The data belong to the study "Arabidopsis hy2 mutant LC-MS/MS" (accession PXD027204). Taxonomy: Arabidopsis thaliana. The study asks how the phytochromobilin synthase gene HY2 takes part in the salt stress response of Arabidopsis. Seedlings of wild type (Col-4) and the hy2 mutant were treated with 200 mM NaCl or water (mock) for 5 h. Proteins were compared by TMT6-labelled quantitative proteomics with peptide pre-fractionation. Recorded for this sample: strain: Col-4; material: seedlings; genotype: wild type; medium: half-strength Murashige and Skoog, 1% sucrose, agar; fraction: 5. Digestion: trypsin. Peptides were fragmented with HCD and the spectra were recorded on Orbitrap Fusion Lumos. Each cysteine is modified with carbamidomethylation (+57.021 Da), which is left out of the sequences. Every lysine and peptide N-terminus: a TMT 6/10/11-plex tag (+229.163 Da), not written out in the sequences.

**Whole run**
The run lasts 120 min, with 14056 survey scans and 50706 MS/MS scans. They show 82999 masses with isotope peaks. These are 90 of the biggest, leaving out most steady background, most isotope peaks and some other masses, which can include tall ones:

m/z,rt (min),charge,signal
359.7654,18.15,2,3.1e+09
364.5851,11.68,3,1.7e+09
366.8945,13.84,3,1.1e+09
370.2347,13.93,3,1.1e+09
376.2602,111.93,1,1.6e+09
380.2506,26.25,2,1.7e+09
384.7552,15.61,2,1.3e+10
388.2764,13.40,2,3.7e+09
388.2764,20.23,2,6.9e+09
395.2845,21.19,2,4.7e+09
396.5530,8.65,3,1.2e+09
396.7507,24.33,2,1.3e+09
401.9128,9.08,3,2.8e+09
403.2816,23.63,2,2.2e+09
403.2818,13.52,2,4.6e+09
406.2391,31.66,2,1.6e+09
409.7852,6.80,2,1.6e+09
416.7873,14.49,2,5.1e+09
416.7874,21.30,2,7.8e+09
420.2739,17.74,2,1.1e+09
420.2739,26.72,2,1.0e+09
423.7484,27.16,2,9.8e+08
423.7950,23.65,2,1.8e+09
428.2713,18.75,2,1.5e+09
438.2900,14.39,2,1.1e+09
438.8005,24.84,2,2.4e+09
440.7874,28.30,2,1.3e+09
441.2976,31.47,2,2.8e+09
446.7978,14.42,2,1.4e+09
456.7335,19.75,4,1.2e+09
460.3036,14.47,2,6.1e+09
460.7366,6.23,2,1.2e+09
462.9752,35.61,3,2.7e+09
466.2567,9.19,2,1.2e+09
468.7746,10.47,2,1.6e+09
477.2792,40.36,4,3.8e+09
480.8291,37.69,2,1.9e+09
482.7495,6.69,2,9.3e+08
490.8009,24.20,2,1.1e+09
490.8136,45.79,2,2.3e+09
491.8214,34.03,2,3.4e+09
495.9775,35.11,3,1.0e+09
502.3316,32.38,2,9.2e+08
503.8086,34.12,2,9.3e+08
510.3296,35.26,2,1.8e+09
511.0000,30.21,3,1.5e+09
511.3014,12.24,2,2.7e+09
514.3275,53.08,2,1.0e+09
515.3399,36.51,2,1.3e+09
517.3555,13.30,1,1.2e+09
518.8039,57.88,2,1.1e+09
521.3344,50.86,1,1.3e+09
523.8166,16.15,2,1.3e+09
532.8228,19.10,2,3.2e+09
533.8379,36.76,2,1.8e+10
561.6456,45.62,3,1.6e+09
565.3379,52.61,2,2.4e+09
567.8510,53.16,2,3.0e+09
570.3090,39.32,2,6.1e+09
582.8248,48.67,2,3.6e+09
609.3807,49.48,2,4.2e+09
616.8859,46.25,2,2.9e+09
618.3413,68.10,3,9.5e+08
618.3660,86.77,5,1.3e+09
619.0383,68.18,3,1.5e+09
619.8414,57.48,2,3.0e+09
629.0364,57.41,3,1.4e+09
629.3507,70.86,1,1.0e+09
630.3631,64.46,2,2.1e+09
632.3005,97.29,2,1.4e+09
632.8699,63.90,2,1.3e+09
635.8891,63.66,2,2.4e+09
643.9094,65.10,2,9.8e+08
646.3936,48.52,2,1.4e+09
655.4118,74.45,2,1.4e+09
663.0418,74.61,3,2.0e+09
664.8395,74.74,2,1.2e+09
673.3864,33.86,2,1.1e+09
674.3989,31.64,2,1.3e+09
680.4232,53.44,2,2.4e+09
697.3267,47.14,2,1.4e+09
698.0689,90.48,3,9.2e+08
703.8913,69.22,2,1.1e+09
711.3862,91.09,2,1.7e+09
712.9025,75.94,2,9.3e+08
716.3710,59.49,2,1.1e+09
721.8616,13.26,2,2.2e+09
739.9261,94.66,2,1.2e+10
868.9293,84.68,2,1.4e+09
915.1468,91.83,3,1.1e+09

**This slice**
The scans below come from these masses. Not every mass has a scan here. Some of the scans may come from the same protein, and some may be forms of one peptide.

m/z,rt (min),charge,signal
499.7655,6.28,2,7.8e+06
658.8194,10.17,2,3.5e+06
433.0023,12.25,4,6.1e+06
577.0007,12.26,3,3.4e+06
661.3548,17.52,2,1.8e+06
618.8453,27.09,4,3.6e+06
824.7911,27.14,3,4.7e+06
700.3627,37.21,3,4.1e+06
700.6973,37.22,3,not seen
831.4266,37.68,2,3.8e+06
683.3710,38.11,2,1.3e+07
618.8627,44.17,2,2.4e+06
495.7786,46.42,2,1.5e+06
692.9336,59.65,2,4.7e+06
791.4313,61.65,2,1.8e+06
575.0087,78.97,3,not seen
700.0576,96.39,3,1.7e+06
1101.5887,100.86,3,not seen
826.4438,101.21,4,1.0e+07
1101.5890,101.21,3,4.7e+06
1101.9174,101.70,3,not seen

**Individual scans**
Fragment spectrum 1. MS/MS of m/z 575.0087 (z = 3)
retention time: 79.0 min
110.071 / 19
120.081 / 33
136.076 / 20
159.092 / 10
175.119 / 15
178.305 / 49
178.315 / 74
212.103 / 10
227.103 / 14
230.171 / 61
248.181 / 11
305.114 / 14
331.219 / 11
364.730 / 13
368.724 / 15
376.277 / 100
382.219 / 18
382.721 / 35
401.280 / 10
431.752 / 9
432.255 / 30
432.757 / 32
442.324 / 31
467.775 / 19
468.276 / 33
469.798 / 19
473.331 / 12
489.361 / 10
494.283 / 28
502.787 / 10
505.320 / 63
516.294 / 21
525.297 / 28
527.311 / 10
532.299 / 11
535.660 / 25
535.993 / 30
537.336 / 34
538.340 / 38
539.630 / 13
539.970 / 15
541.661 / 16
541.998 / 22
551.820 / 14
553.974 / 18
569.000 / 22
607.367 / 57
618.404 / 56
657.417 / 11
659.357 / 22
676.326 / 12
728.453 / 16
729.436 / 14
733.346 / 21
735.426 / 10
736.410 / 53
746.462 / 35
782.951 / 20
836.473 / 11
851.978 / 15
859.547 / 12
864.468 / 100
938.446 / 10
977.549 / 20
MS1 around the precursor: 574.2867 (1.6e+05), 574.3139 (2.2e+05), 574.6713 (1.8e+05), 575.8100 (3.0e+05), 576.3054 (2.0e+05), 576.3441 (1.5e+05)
Annotated peaks:
864.468,b5+
376.277,y1+
505.320,y2+
230.171,cleaved tag
607.367,b3+
618.404,y3+
736.410,b4+
746.462,y4+
494.283,b2+
569.000,precursor-H2O+++
136.076,imm. Y
977.549,b6+
728.453,y4-H2O+
729.436,y4-NH3+
364.730,y4-H2O++
859.547,y5+
331.219,b1+
836.473,a5+
Peptide: TYIEQIQLEK
Chance of being right: 0.99
Not ruled out: n/a

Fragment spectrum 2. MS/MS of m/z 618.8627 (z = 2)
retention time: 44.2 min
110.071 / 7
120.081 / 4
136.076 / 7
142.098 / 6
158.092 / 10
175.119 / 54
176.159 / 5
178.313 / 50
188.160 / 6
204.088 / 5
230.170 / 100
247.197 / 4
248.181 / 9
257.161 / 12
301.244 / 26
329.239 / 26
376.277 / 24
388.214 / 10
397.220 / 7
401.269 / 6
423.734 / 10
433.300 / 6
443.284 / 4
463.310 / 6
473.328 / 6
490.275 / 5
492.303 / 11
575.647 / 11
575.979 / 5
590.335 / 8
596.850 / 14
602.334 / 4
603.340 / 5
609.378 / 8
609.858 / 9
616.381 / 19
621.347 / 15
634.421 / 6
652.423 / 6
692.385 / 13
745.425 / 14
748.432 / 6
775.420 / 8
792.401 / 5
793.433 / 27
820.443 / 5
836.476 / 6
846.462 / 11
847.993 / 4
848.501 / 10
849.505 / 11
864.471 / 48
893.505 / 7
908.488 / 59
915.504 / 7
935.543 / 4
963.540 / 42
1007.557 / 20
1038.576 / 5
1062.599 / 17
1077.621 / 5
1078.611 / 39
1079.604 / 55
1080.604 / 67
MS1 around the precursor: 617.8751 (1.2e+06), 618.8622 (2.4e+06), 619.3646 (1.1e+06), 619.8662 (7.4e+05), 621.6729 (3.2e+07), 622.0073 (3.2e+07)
Annotated peaks:
230.170,cleaved tag
908.488,y8+
175.119,y1+
864.471,b6+
963.540,b7+
793.433,b5+
329.239,b1+
301.244,a1+
616.381,y6+
1062.599,b8+
621.347,b3+
745.425,y7+
692.385,b4+
257.161,y2-NH3+
846.462,b6-H2O+
492.303,b2+
158.092,y1-NH3+
609.858,precursor-H2O++
775.420,b5-H2O+
136.076,imm. Y
836.476,a6+
603.340,b3-H2O+
935.543,a7+
Peptide: VYEATAVVR
Chance of being right: 0.99
Not ruled out: n/a

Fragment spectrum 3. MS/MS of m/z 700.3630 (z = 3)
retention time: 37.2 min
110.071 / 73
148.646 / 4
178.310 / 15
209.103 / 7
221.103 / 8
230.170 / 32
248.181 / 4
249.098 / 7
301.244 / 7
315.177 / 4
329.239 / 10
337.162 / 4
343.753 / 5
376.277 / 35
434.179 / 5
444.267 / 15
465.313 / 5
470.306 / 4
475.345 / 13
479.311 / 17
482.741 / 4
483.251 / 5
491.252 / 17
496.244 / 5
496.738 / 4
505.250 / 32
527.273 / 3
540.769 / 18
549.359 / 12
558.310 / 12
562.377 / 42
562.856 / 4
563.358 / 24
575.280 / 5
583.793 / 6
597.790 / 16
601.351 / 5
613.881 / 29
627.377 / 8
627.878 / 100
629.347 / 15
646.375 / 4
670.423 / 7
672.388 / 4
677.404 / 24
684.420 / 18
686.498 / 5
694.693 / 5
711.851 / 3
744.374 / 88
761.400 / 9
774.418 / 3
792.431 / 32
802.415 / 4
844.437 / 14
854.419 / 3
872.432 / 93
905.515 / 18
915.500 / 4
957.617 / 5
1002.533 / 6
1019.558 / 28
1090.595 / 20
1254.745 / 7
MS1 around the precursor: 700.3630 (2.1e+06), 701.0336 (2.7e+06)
Annotated peaks:
872.432,b6+
744.374,b5+
110.071,imm. H
562.377,y3+
376.277,y1+
230.170,cleaved tag
505.250,b7++
792.431,y5+
1019.558,y7+
677.404,y4+
1090.595,y8+
540.769,b8++
905.515,y6+
597.790,b9++
444.267,b2+
629.347,b4+
844.437,a6+
475.345,y2+
558.310,b3+
329.239,b1+
301.244,a1+
209.103,internal-HA
1002.533,y7-NH3+
694.693,precursor-NH3+++
496.244,b7-H2O++
601.351,a4+
496.738,b7-NH3++
337.162,internal-QHA
711.851,b11++
774.418,y5-H2O+
854.419,b6-H2O+
Peptide: VDNADQHANLDDSVK
Chance of being right: 0.99
Not ruled out: n/a

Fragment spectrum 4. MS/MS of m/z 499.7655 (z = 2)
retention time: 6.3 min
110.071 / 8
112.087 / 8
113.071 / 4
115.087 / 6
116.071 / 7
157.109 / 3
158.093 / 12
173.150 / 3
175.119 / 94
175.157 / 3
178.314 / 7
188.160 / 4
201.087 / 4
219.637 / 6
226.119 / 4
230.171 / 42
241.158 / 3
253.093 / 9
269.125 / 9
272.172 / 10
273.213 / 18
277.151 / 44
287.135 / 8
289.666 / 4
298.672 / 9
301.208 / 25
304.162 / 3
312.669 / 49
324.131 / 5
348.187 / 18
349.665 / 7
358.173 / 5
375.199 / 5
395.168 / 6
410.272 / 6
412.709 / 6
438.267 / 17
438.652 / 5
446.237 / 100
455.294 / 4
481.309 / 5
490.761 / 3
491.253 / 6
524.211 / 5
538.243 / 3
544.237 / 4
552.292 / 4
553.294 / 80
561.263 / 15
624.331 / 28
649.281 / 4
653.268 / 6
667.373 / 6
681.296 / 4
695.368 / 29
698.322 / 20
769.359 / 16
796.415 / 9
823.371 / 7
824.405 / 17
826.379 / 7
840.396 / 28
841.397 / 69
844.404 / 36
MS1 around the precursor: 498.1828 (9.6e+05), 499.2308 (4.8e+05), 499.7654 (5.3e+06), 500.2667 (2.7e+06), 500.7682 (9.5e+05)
Annotated peaks:
446.237,y4+
175.119,y1+
553.294,b3+
312.669,b4++
230.171,cleaved tag
695.368,b5+
624.331,b4+
301.208,b1+
698.322,y6+
348.187,b5++
273.213,a1+
438.267,b2+
824.405,b6+
561.263,y5+
158.093,y1-NH3+
253.093,internal-HD
796.415,a6+
112.087,imm. R-NH3
110.071,imm. H
287.135,y2-NH3+
349.665,y6++
395.168,internal-HDAA
412.709,b6++
410.272,a2+
491.253,precursor-NH3++
667.373,a5+
324.131,internal-HDA
375.199,y3+
358.173,y3-NH3+
201.087,internal-AE
681.296,y6-NH3+
544.237,y5-NH3+
304.162,y2+
490.761,precursor-H2O++
157.109,y1-H2O+
Peptide: AHDAAER
Chance of being right: 0.99
Not ruled out: n/a

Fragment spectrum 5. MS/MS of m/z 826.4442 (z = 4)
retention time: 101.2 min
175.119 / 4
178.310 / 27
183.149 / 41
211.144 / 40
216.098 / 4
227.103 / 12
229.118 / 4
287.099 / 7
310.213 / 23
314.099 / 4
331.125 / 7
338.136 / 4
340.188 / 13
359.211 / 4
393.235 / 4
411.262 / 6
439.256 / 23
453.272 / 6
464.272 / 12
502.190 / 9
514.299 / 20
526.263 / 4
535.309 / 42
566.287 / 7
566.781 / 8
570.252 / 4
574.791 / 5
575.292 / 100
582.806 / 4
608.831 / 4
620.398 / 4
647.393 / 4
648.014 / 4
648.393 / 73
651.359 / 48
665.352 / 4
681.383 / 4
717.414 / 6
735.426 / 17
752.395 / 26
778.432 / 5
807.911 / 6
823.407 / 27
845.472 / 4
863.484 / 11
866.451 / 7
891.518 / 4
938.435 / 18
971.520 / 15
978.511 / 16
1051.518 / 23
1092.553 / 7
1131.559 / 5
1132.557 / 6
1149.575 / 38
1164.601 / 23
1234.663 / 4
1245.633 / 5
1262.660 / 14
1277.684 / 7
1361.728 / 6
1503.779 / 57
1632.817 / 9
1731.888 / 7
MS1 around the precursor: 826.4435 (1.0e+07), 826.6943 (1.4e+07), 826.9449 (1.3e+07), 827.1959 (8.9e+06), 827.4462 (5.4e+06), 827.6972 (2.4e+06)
Annotated peaks:
648.393,b4+
1503.779,y13+
651.359,y5+
535.309,b3+
183.149,internal-PI-CO
211.144,internal-PI
1149.575,b9+
823.407,y7+
752.395,y13++
1051.518,y9+
310.213,internal-LVP
439.256,internal-PIVE
1164.601,y10+
514.299,y4+
938.435,y8+
735.426,b5+
978.511,b7+
971.520,y17++
1262.660,b10+
340.188,internal-PEI
227.103,internal-EP
464.272,b2+
863.484,b6+
1632.817,y14+
866.451,y15++
331.125,internal-SQD
1731.888,y15+
287.099,internal-DNG
1092.553,b8+
1277.684,y11+
717.414,b5-H2O+
807.911,y14-H2O++
453.272,internal-PEIL
1361.728,b11+
1132.557,b9-NH3+
1245.633,b10-NH3+
1131.559,b9-H2O+
648.014,y17+++
665.352,internal-PIVEPE
845.472,b6-H2O+
681.383,internal-PEILLD
175.119,y1+
526.263,y9++
1234.663,a10+
216.098,internal-SQ
393.235,b1+
582.806,y10++
620.398,a4+
229.118,internal-VE
Peptide: YAAISQDNGLVPIVEPEILLDGDHPIER
Chance of being right: 0.99
Not ruled out: n/a

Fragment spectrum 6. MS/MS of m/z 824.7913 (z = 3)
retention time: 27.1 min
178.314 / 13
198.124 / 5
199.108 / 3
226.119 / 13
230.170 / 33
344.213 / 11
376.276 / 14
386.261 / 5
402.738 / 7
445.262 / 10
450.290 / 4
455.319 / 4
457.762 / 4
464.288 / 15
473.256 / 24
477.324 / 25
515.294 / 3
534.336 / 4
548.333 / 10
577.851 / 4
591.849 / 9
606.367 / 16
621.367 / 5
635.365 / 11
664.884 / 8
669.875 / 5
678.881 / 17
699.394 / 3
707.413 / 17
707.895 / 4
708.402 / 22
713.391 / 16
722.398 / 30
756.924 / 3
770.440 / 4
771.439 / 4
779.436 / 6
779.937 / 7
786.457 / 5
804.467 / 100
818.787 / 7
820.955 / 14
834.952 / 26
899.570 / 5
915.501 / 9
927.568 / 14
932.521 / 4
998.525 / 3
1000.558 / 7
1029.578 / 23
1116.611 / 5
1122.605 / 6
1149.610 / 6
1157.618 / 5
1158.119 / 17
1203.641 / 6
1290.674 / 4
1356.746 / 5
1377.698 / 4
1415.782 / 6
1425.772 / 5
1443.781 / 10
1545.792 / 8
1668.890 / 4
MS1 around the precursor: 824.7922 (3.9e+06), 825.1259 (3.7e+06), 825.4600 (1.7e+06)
Annotated peaks:
804.467,y5+
230.170,cleaved tag
722.398,b10++
834.952,b12++
477.324,y2+
473.256,b2+
1029.578,y7+
707.413,y4+
678.881,b9++
606.367,y3+
713.391,b10-H2O++
464.288,b4++
376.276,y1+
927.568,b4+
226.119,internal-PQ
344.213,b1+
635.365,b8++
445.262,a2+
548.333,b6++
1443.781,b10+
591.849,b7++
915.501,y6-NH3+
1545.792,y13+
402.738,y5++
1000.558,y15++
818.787,precursor-H2O+++
1415.782,a10+
1203.641,y9+
669.875,b9-H2O++
786.457,y5-H2O+
1116.611,y8+
198.124,internal-PQ-CO
1356.746,b9+
1425.772,b10-H2O+
899.570,a4+
1290.674,y10+
455.319,internal-PK
1377.698,y11+
932.521,y6+
1668.890,b12+
457.762,y6-H2O++
199.108,internal-PT
515.294,y7++
998.525,b15++
Peptide: NEPKPASSSSPQPTETK
Chance of being right: 0.99
Not ruled out: n/a

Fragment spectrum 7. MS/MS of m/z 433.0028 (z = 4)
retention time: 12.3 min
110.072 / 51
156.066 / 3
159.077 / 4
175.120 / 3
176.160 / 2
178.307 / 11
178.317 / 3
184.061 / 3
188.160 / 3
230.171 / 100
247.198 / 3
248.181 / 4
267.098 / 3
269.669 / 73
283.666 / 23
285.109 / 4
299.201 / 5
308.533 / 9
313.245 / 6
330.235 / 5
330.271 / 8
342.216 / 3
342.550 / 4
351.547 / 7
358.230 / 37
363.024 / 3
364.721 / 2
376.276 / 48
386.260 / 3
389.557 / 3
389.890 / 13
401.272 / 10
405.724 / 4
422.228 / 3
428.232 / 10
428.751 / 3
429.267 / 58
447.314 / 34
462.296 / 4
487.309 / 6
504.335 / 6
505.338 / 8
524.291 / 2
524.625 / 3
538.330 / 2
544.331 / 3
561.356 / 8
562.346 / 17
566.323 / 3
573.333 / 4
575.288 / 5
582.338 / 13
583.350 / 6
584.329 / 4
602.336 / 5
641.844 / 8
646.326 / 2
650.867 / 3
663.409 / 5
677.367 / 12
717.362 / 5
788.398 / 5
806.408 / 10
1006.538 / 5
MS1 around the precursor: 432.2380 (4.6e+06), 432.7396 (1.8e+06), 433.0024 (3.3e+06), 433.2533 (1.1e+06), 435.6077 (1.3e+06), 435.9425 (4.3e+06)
Annotated peaks:
230.171,cleaved tag
429.267,b2+
110.072,imm. H
376.276,y1+
358.230,b1+
447.314,y2+
283.666,b3++
562.346,y3+
389.890,b6+++
582.338,y6++
677.367,y4+
401.272,a2+
806.408,y5+
428.232,b7+++
308.533,b4+++
641.844,b7++
351.547,b5+++
487.309,internal-KE
717.362,internal-KEDD
330.235,a1+
602.336,internal-KED
788.398,y5-H2O+
573.333,y6-H2O++
462.296,b4++
584.329,b6++
566.323,b3+
544.331,y3-H2O+
650.867,y7++
538.330,a3+
Peptide: QAHKEDDAK
Chance of being right: 0.99
Not ruled out: n/a

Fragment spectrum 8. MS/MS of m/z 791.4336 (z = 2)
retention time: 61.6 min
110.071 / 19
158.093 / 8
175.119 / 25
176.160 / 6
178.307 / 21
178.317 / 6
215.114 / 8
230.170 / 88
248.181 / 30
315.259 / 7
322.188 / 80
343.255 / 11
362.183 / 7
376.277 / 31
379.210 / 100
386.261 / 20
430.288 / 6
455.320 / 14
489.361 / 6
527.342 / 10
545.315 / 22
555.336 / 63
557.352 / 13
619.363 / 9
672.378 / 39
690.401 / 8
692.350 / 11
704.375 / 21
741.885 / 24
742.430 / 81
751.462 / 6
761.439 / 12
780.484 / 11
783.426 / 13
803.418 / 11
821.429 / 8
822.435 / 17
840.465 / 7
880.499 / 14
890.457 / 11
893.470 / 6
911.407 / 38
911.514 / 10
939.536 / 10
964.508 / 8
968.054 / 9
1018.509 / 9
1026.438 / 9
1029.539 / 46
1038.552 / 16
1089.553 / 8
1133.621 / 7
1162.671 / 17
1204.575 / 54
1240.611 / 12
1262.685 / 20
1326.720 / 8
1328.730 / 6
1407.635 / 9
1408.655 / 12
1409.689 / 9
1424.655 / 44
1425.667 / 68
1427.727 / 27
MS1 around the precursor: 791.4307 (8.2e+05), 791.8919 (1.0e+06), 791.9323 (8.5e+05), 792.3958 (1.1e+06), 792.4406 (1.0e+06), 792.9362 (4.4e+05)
Annotated peaks:
230.170,cleaved tag
376.277,y1+
545.315,b3+
761.439,y5+
803.418,b5-H2O+
343.255,b1+
619.363,y3+
690.401,y4+
821.429,b5+
315.259,a1+
430.288,b2+
Peptide: LSDFEAANEK
Chance of being right: 0.85
Not ruled out: n/a

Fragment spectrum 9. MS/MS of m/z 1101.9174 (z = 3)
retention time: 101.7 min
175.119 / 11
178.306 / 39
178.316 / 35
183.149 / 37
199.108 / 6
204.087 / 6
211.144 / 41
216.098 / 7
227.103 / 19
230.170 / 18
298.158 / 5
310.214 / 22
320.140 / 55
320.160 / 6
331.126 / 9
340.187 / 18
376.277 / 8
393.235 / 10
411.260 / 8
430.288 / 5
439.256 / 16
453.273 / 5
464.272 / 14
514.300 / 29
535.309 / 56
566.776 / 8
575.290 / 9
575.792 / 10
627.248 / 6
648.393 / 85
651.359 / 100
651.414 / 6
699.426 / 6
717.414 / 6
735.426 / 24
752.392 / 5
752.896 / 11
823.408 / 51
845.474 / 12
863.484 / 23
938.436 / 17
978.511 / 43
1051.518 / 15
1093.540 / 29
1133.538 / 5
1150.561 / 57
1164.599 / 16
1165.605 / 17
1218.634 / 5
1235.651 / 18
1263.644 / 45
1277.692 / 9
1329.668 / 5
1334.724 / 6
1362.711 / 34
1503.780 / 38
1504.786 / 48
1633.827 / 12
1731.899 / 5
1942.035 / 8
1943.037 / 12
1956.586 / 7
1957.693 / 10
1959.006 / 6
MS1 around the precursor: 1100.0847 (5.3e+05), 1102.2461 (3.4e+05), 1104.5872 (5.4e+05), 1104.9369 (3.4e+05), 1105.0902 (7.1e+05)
Relative to scan 5, this peptide measures about 0.98 Da heavier. Recurring here: scan 5's y7+, y8+, y9+, y10+, y11+, y13+, y13++ and y15+. Moved by the same mass: scan 5's b8+ to 1093.540, b9+ to 1150.561, b10+ to 1263.644, b11+ to 1362.711.
Annotated peaks:
651.359,y5+
648.393,b4+
1150.561,b9+
535.309,b3+
823.408,y7+
1504.786,y13+ 13C
1263.644,b10+
978.511,b7+
211.144,internal-PI
1503.780,y13+
183.149,internal-PI-CO
1362.711,b11+
1093.540,b8+
514.300,y4+
735.426,b5+
863.484,b6+
310.214,internal-LVP
227.103,internal-EP
230.170,cleaved tag
1235.651,a10+
340.187,internal-PEI
938.436,y8+
1165.605,y10+ 13C
439.256,internal-PIVE
1164.599,y10+
1051.518,y9+
464.272,b2+
845.474,b6-H2O+
1943.037,y17+ 13C
175.119,y1+
393.235,b1+
331.126,internal-SQD
1277.692,y11+
1942.035,y17+
216.098,internal-SQ
717.414,b5-H2O+
199.108,internal-EP-CO
1334.724,a11+
1731.899,y15+
453.273,internal-PEIL
752.392,y13++
1133.538,b9-NH3+
Peptide: YAAISQDN(deam)GLVPIVEPEILLDGDHPIER
Chance of being right: 0.99
Not ruled out: n/a

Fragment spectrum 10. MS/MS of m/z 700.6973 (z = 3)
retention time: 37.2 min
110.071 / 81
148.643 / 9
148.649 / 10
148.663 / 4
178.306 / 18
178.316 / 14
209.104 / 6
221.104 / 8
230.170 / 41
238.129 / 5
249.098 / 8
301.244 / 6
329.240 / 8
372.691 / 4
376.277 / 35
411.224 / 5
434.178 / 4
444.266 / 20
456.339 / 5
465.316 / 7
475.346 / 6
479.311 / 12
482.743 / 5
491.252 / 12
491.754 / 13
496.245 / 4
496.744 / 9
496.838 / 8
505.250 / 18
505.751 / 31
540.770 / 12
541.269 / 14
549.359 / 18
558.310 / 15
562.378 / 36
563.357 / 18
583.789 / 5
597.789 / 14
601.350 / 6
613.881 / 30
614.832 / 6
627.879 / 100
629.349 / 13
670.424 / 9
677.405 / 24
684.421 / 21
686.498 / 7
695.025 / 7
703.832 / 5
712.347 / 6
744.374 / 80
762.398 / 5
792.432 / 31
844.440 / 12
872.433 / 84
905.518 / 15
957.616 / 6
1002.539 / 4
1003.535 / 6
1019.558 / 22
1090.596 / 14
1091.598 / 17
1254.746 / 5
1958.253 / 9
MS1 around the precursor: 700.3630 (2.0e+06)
Annotated peaks:
872.433,b6+
110.071,imm. H
744.374,b5+
230.170,cleaved tag
562.378,y3+
376.277,y1+
505.751,b7++ 13C
792.432,y5+
677.405,y4+
1019.558,y7+
444.266,b2+
505.250,b7++
1091.598,y8+ 13C
558.310,b3+
905.518,y6+
1090.596,y8+
541.269,b8++ 13C
597.789,b9++
629.349,b4+
540.770,b8++
844.440,a6+
496.744,b7-H2O++ 13C
329.240,b1+
209.104,internal-HA
475.346,y2+
301.244,a1+
601.350,a4+
1003.535,y7-NH3+ 13C
1002.539,y7-NH3+
496.245,b7-H2O++
Peptide: VDNADQHANLDDSVK with an M+1 precursor
Chance of being right: 0.99
Not ruled out: n/a

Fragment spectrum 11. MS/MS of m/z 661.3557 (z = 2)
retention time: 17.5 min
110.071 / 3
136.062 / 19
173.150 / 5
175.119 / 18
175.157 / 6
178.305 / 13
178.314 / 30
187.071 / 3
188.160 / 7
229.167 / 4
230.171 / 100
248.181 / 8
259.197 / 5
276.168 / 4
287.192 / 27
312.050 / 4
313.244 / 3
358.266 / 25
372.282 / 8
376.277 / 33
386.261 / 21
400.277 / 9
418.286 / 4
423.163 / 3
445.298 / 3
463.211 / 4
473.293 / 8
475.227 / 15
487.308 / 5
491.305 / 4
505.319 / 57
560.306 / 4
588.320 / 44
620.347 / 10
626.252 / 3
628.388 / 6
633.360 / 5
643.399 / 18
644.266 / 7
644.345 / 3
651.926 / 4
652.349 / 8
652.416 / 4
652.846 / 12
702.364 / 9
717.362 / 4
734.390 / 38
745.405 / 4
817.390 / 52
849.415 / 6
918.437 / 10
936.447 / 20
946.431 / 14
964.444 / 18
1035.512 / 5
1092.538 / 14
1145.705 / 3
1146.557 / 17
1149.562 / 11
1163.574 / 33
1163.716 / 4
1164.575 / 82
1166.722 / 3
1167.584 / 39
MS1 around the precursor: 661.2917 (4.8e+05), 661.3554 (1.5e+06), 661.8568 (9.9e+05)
Annotated peaks:
230.171,cleaved tag
505.319,y2+
817.390,b6+
588.320,b4+
734.390,y4+
376.277,y1+
287.192,b1+
358.266,a2+
386.261,b2+
936.447,y6+
946.431,b7+
652.846,precursor-NH3++
620.347,y3+
918.437,y6-H2O+
702.364,b5+
473.293,b3+
652.349,precursor-H2O++
849.415,y5+
487.308,y2-H2O+
259.197,a1+
1035.512,y7+
717.362,y4-NH3+
445.298,a3+
Peptide: GVSDNDEK
Chance of being right: 0.99
Not ruled out: n/a

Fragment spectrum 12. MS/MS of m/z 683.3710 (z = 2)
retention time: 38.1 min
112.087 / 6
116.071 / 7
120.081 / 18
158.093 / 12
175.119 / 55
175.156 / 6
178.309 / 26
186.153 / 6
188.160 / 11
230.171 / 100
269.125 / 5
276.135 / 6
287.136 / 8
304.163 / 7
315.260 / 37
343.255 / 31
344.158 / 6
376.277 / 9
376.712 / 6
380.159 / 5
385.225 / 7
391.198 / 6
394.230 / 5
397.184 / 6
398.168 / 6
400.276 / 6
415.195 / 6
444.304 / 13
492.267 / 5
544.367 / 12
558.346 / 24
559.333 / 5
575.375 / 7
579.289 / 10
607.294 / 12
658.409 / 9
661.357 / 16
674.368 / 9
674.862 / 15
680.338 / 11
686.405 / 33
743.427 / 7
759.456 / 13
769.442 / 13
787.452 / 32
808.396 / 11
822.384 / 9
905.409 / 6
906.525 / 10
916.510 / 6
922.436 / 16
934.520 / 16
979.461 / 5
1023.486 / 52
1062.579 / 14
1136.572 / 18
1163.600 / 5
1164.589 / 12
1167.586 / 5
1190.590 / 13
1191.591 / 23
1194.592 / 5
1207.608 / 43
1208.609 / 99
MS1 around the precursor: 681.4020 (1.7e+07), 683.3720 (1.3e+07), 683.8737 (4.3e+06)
Annotated peaks:
230.171,cleaved tag
175.119,y1+
1023.486,y8+
315.260,a1+
686.405,b4+
787.452,b5+
343.255,b1+
558.346,b3+
120.081,imm. F
934.520,b6+
922.436,y7+
674.862,precursor-NH3++
1062.579,b7+
444.304,b2+
769.442,b5-H2O+
158.093,y1-NH3+
808.396,y6+
680.338,y5+
579.289,y4+
906.525,a6+
674.368,precursor-H2O++
287.136,y2-NH3+
304.163,y2+
905.409,y7-NH3+
276.135,internal-FQ
112.087,imm. R-NH3
344.158,internal-TNQ
415.195,y3-NH3+
916.510,b6-H2O+
Peptide: LTNQTFQER
Chance of being right: 0.99
Not ruled out: n/a
Probable second peptide in the scan: FDDTNPAK (2+), giving y1+ 376.277, b2+ 492.267, y3+ 544.367, b3+ 607.294, y4+ 658.409, y5+ 759.456, b5+ 822.384

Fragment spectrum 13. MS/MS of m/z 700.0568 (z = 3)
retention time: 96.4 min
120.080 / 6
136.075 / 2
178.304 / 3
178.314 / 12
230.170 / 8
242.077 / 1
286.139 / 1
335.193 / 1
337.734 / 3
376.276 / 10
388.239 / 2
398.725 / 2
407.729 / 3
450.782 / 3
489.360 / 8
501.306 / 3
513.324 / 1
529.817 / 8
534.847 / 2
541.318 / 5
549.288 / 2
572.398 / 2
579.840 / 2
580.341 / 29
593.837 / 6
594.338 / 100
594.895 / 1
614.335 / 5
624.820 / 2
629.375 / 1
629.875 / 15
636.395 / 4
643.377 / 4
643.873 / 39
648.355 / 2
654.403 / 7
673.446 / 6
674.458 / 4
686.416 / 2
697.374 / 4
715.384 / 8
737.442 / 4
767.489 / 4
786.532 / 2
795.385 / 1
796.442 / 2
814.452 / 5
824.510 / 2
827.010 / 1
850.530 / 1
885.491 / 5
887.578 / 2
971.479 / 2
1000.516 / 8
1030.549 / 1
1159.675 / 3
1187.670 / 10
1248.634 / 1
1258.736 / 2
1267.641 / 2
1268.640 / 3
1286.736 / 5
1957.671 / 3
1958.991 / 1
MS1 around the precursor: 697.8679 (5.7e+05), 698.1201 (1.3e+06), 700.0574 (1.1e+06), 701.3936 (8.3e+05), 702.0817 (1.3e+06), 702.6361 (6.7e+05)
Annotated peaks:
376.276,y1+
1000.516,b8+
230.170,cleaved tag
489.360,y2+
715.384,b5+
673.446,y4-CH4SO+
120.080,imm. F
885.491,b7+
614.335,b4+
814.452,b6+
737.442,y4+
697.374,b5-H2O+
636.395,y3+
572.398,y3-CH4SO+
786.532,y5-CH4SO+
796.442,b6-H2O+
887.578,y6-CH4SO+
388.239,b2+
850.530,y5+
1248.634,b10+
Peptide: ASPETVADFTLTM(ox)LK
Chance of being right: 0.99
Not ruled out: n/a

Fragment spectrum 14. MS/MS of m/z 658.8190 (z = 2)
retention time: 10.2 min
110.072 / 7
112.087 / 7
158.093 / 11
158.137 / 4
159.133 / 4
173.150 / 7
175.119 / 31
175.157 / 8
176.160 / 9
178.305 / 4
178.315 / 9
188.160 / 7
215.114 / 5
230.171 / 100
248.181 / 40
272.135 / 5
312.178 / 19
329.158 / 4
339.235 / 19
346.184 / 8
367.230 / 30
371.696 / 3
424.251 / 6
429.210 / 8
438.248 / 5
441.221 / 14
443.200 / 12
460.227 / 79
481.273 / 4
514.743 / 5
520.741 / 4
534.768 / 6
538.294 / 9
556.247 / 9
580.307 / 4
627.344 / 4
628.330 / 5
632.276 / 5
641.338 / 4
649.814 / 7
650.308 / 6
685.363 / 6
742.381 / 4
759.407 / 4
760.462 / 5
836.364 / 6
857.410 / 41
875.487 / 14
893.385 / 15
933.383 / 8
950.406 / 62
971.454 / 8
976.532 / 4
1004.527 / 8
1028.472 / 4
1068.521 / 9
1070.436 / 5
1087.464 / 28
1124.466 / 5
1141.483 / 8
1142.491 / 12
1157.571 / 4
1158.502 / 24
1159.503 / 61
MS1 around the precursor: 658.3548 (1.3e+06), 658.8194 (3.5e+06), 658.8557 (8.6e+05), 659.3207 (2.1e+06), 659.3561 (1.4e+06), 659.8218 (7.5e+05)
Annotated peaks: none made
Peptide: unassigned

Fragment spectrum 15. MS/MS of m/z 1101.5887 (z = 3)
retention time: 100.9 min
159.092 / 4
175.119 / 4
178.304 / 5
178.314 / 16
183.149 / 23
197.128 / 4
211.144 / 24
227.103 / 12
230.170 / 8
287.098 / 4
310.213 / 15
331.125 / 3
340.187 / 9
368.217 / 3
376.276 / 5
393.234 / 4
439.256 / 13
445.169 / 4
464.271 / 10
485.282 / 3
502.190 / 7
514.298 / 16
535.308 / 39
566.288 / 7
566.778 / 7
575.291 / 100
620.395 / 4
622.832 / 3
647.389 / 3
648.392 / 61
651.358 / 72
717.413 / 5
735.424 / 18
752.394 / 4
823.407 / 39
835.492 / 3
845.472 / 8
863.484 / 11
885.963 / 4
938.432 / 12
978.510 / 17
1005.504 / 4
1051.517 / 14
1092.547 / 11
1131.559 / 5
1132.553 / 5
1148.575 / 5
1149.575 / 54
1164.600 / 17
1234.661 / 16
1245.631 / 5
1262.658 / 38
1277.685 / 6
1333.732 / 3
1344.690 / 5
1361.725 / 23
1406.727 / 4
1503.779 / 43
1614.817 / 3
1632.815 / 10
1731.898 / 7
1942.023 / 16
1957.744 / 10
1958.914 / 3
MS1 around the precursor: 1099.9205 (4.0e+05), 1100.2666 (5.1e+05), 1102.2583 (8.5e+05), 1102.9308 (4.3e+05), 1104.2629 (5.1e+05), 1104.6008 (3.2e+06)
Same neutral mass as scan 5, at another charge and at about the same time. Shared peaks include scan 5's y8+, y9+, y10+, y11+, y13+, y13++, y14+ and y15+.
Annotated peaks:
651.358,y5+
648.392,b4+
1149.575,b9+
1503.779,y13+
823.407,y7+
535.308,b3+
1262.658,b10+
211.144,internal-PI
183.149,internal-PI-CO
1361.725,b11+
735.424,b5+
1164.600,y10+
978.510,b7+
1942.023,y17+
1234.661,a10+
514.298,y4+
310.213,internal-LVP
1051.517,y9+
439.256,internal-PIVE
938.432,y8+
227.103,internal-EP
1092.547,b8+
863.484,b6+
464.271,b2+
1632.815,y14+
340.187,internal-PEI
230.170,cleaved tag
845.472,b6-H2O+
1731.898,y15+
1277.685,y11+
1344.690,b11-NH3+
1132.553,b9-NH3+
1245.631,b10-NH3+
717.413,b5-H2O+
1131.559,b9-H2O+
393.234,b1+
175.119,y1+
620.395,a4+
752.394,y13++
287.098,internal-DNG
197.128,internal-VP
445.169,internal-SQDN
1406.727,y12+
1614.817,y14-H2O+
1333.732,a11+
331.125,internal-SQD
835.492,a6+
Peptide: YAAISQDNGLVPIVEPEILLDGDHPIER
Chance of being right: 0.99
Not ruled out: n/a

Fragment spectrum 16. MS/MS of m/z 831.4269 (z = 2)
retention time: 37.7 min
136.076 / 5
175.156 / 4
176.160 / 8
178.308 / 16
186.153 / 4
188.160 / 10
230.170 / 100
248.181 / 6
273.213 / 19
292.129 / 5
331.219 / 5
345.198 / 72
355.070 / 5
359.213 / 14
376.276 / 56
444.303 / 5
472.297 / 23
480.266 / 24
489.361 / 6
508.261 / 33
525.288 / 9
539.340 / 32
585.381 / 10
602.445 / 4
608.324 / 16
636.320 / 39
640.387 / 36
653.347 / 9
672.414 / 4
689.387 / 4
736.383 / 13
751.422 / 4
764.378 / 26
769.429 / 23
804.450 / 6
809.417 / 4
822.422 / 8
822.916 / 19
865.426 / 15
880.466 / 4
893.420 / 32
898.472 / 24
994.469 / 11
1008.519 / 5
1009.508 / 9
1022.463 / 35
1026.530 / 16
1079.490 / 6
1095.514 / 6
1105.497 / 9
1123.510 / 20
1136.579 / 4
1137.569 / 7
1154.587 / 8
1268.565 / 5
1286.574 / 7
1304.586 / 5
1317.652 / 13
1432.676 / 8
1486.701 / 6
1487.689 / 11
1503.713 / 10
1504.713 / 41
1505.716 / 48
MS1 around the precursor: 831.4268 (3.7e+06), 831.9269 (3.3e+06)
Annotated peaks:
230.170,cleaved tag
345.198,b1+
376.276,y1+
636.320,b3+
640.387,y3+
1022.463,b6+
508.261,b2+
539.340,y2+
893.420,b5+
764.378,b4+
898.472,y5+
480.266,a2+
769.429,y4+
1123.510,b7+
822.916,precursor-NH3++
608.324,a3+
1026.530,y6+
865.426,a5+
736.383,a4+
1317.652,y8+
994.469,a6+
1105.497,b7-H2O+
1009.508,y6-NH3+
822.422,precursor-H2O++
1154.587,y7+
1137.569,y7-NH3+
1286.574,b8+
1095.514,a7+
136.076,imm. Y
292.129,internal-YQ
1268.565,b8-H2O+
1008.519,y6-H2O+
880.466,y5-H2O+
1136.579,y7-H2O+
751.422,y4-H2O+
Peptide: DYQQEETYK
Chance of being right: 0.99
Not ruled out: n/a

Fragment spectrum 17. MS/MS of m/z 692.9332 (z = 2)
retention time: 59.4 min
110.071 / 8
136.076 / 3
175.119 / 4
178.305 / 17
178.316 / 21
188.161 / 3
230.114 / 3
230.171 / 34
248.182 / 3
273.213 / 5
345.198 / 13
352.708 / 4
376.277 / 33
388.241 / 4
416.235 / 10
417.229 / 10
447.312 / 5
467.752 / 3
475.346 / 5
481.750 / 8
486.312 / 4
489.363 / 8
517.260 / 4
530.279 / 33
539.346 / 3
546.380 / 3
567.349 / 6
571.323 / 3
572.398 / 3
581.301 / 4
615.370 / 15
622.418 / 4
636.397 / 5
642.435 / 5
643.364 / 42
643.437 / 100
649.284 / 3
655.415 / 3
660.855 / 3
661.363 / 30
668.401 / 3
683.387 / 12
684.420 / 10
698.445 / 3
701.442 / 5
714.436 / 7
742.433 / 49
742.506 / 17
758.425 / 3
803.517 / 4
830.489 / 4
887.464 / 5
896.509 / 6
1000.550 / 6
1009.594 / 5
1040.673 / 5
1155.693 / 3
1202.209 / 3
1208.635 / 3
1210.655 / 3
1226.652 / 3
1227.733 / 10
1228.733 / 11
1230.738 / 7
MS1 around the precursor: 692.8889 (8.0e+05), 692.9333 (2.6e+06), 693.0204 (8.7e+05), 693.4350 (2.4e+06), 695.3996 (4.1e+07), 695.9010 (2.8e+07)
Annotated peaks:
643.437,y4+
742.433,b5+
643.364,b4+
230.171,cleaved tag
376.277,y1+
530.279,b3+
742.506,y5+
615.370,a4+
345.198,b1+
416.235,b2+
684.420,precursor-NH3++
489.363,y2+
714.436,a5+
896.509,b7+
1009.594,b8+
1040.673,y8+
388.241,a2+
546.380,y3+
Peptide: DANIVPGIK
Chance of being right: 0.99
Not ruled out: n/a

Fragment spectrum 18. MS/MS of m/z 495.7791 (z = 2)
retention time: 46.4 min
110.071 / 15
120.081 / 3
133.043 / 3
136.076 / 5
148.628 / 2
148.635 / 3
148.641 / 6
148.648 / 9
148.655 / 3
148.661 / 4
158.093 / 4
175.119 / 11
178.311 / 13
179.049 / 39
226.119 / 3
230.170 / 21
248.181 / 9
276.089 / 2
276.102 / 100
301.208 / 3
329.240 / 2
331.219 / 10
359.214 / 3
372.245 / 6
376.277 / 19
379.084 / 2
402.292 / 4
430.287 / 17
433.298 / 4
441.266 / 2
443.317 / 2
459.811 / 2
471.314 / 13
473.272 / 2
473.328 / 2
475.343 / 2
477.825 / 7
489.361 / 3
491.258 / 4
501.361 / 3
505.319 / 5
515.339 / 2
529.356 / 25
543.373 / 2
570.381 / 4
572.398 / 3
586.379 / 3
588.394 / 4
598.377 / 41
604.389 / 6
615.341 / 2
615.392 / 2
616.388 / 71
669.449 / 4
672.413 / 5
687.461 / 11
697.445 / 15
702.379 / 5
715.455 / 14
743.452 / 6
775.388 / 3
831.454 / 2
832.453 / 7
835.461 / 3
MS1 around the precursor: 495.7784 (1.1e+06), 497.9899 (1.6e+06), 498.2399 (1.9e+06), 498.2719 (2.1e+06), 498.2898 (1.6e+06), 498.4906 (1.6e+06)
Annotated peaks:
276.102,y2+
616.388,b4+
598.377,b4-H2O+
179.049,y1+
529.356,b3+
230.170,cleaved tag
430.287,b2+
697.445,b5-H2O+
715.455,b5+
687.461,a5+
331.219,b1+
402.292,a2+
588.394,a4+
501.361,a3+
133.043,imm. C(cam)
Peptide: TVVSVPC
Chance of being right: 0.98
Not ruled out: n/a

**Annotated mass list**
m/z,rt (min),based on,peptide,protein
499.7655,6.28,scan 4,AHDAAER,CYP63
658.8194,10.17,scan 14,unknown,-
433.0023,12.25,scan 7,QAHKEDDAK,ubiquitinyl hydrolase 1 (A0A7G2DRW9)
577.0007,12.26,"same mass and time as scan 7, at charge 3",QAHKEDDAK,ubiquitinyl hydrolase 1 (A0A7G2DRW9)
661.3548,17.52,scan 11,GVSDNDEK,ubiquitinyl hydrolase 1 (A0A7G2DRW9)
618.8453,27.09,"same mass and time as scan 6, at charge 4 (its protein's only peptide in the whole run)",NEPKPASSSSPQPTETK,hypothetical protein (A0A5S9XY13) (rests on one peptide)
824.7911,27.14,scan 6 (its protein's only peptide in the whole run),NEPKPASSSSPQPTETK,hypothetical protein (A0A5S9XY13) (rests on one peptide)
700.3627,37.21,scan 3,VDNADQHANLDDSVK,CYP63
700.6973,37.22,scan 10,VDNADQHANLDDSVK with an M+1 precursor,CYP63
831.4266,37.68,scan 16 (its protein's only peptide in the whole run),DYQQEETYK,TERC (rests on one peptide)
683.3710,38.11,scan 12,LTNQTFQER,ubiquitinyl hydrolase 1 (A0A7G2DRW9)
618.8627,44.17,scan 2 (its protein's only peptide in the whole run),VYEATAVVR,hypothetical protein (A0A7G2E300) (rests on one peptide)
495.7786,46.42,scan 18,TVVSVPC,FBA3
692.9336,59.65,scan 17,DANIVPGIK,FBA3
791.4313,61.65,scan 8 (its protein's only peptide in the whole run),LSDFEAANEK,T5L19.210 (rests on one peptide)
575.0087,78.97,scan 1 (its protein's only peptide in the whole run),TYIEQIQLEK,TTM2 (rests on one peptide)
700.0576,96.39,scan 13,ASPETVADFTLTM(ox)LK,FBA3
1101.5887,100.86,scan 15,YAAISQDNGLVPIVEPEILLDGDHPIER,FBA3
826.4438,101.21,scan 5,YAAISQDNGLVPIVEPEILLDGDHPIER,FBA3
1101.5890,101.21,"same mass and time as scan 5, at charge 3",YAAISQDNGLVPIVEPEILLDGDHPIER,FBA3
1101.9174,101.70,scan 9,YAAISQDN(deam)GLVPIVEPEILLDGDHPIER,FBA3

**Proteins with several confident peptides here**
- Scans 3, 4 and 10: 2 peptides of Peptidyl-prolyl cis-trans isomerase CYP63 (CYP63, Q9LY75). These scans cover residues 180-186 and 325-339 of its 570 residues.
- Scans 5, 9, 13, 15, 17 and 18: 4 peptides of Fructose-bisphosphate aldolase 3, chloroplastic (FBA3, Q9ZU52). These scans cover residues 131-139, 181-187, 204-231 and 274-288 of its 391 residues.
- Scans 7, 11 and 12: 3 peptides of ubiquitinyl hydrolase 1 (AT9943_LOCUS350, A0A7G2DRW9). These scans cover residues 339-346, 1319-1327 and 1356-1364 of its 1420 residues.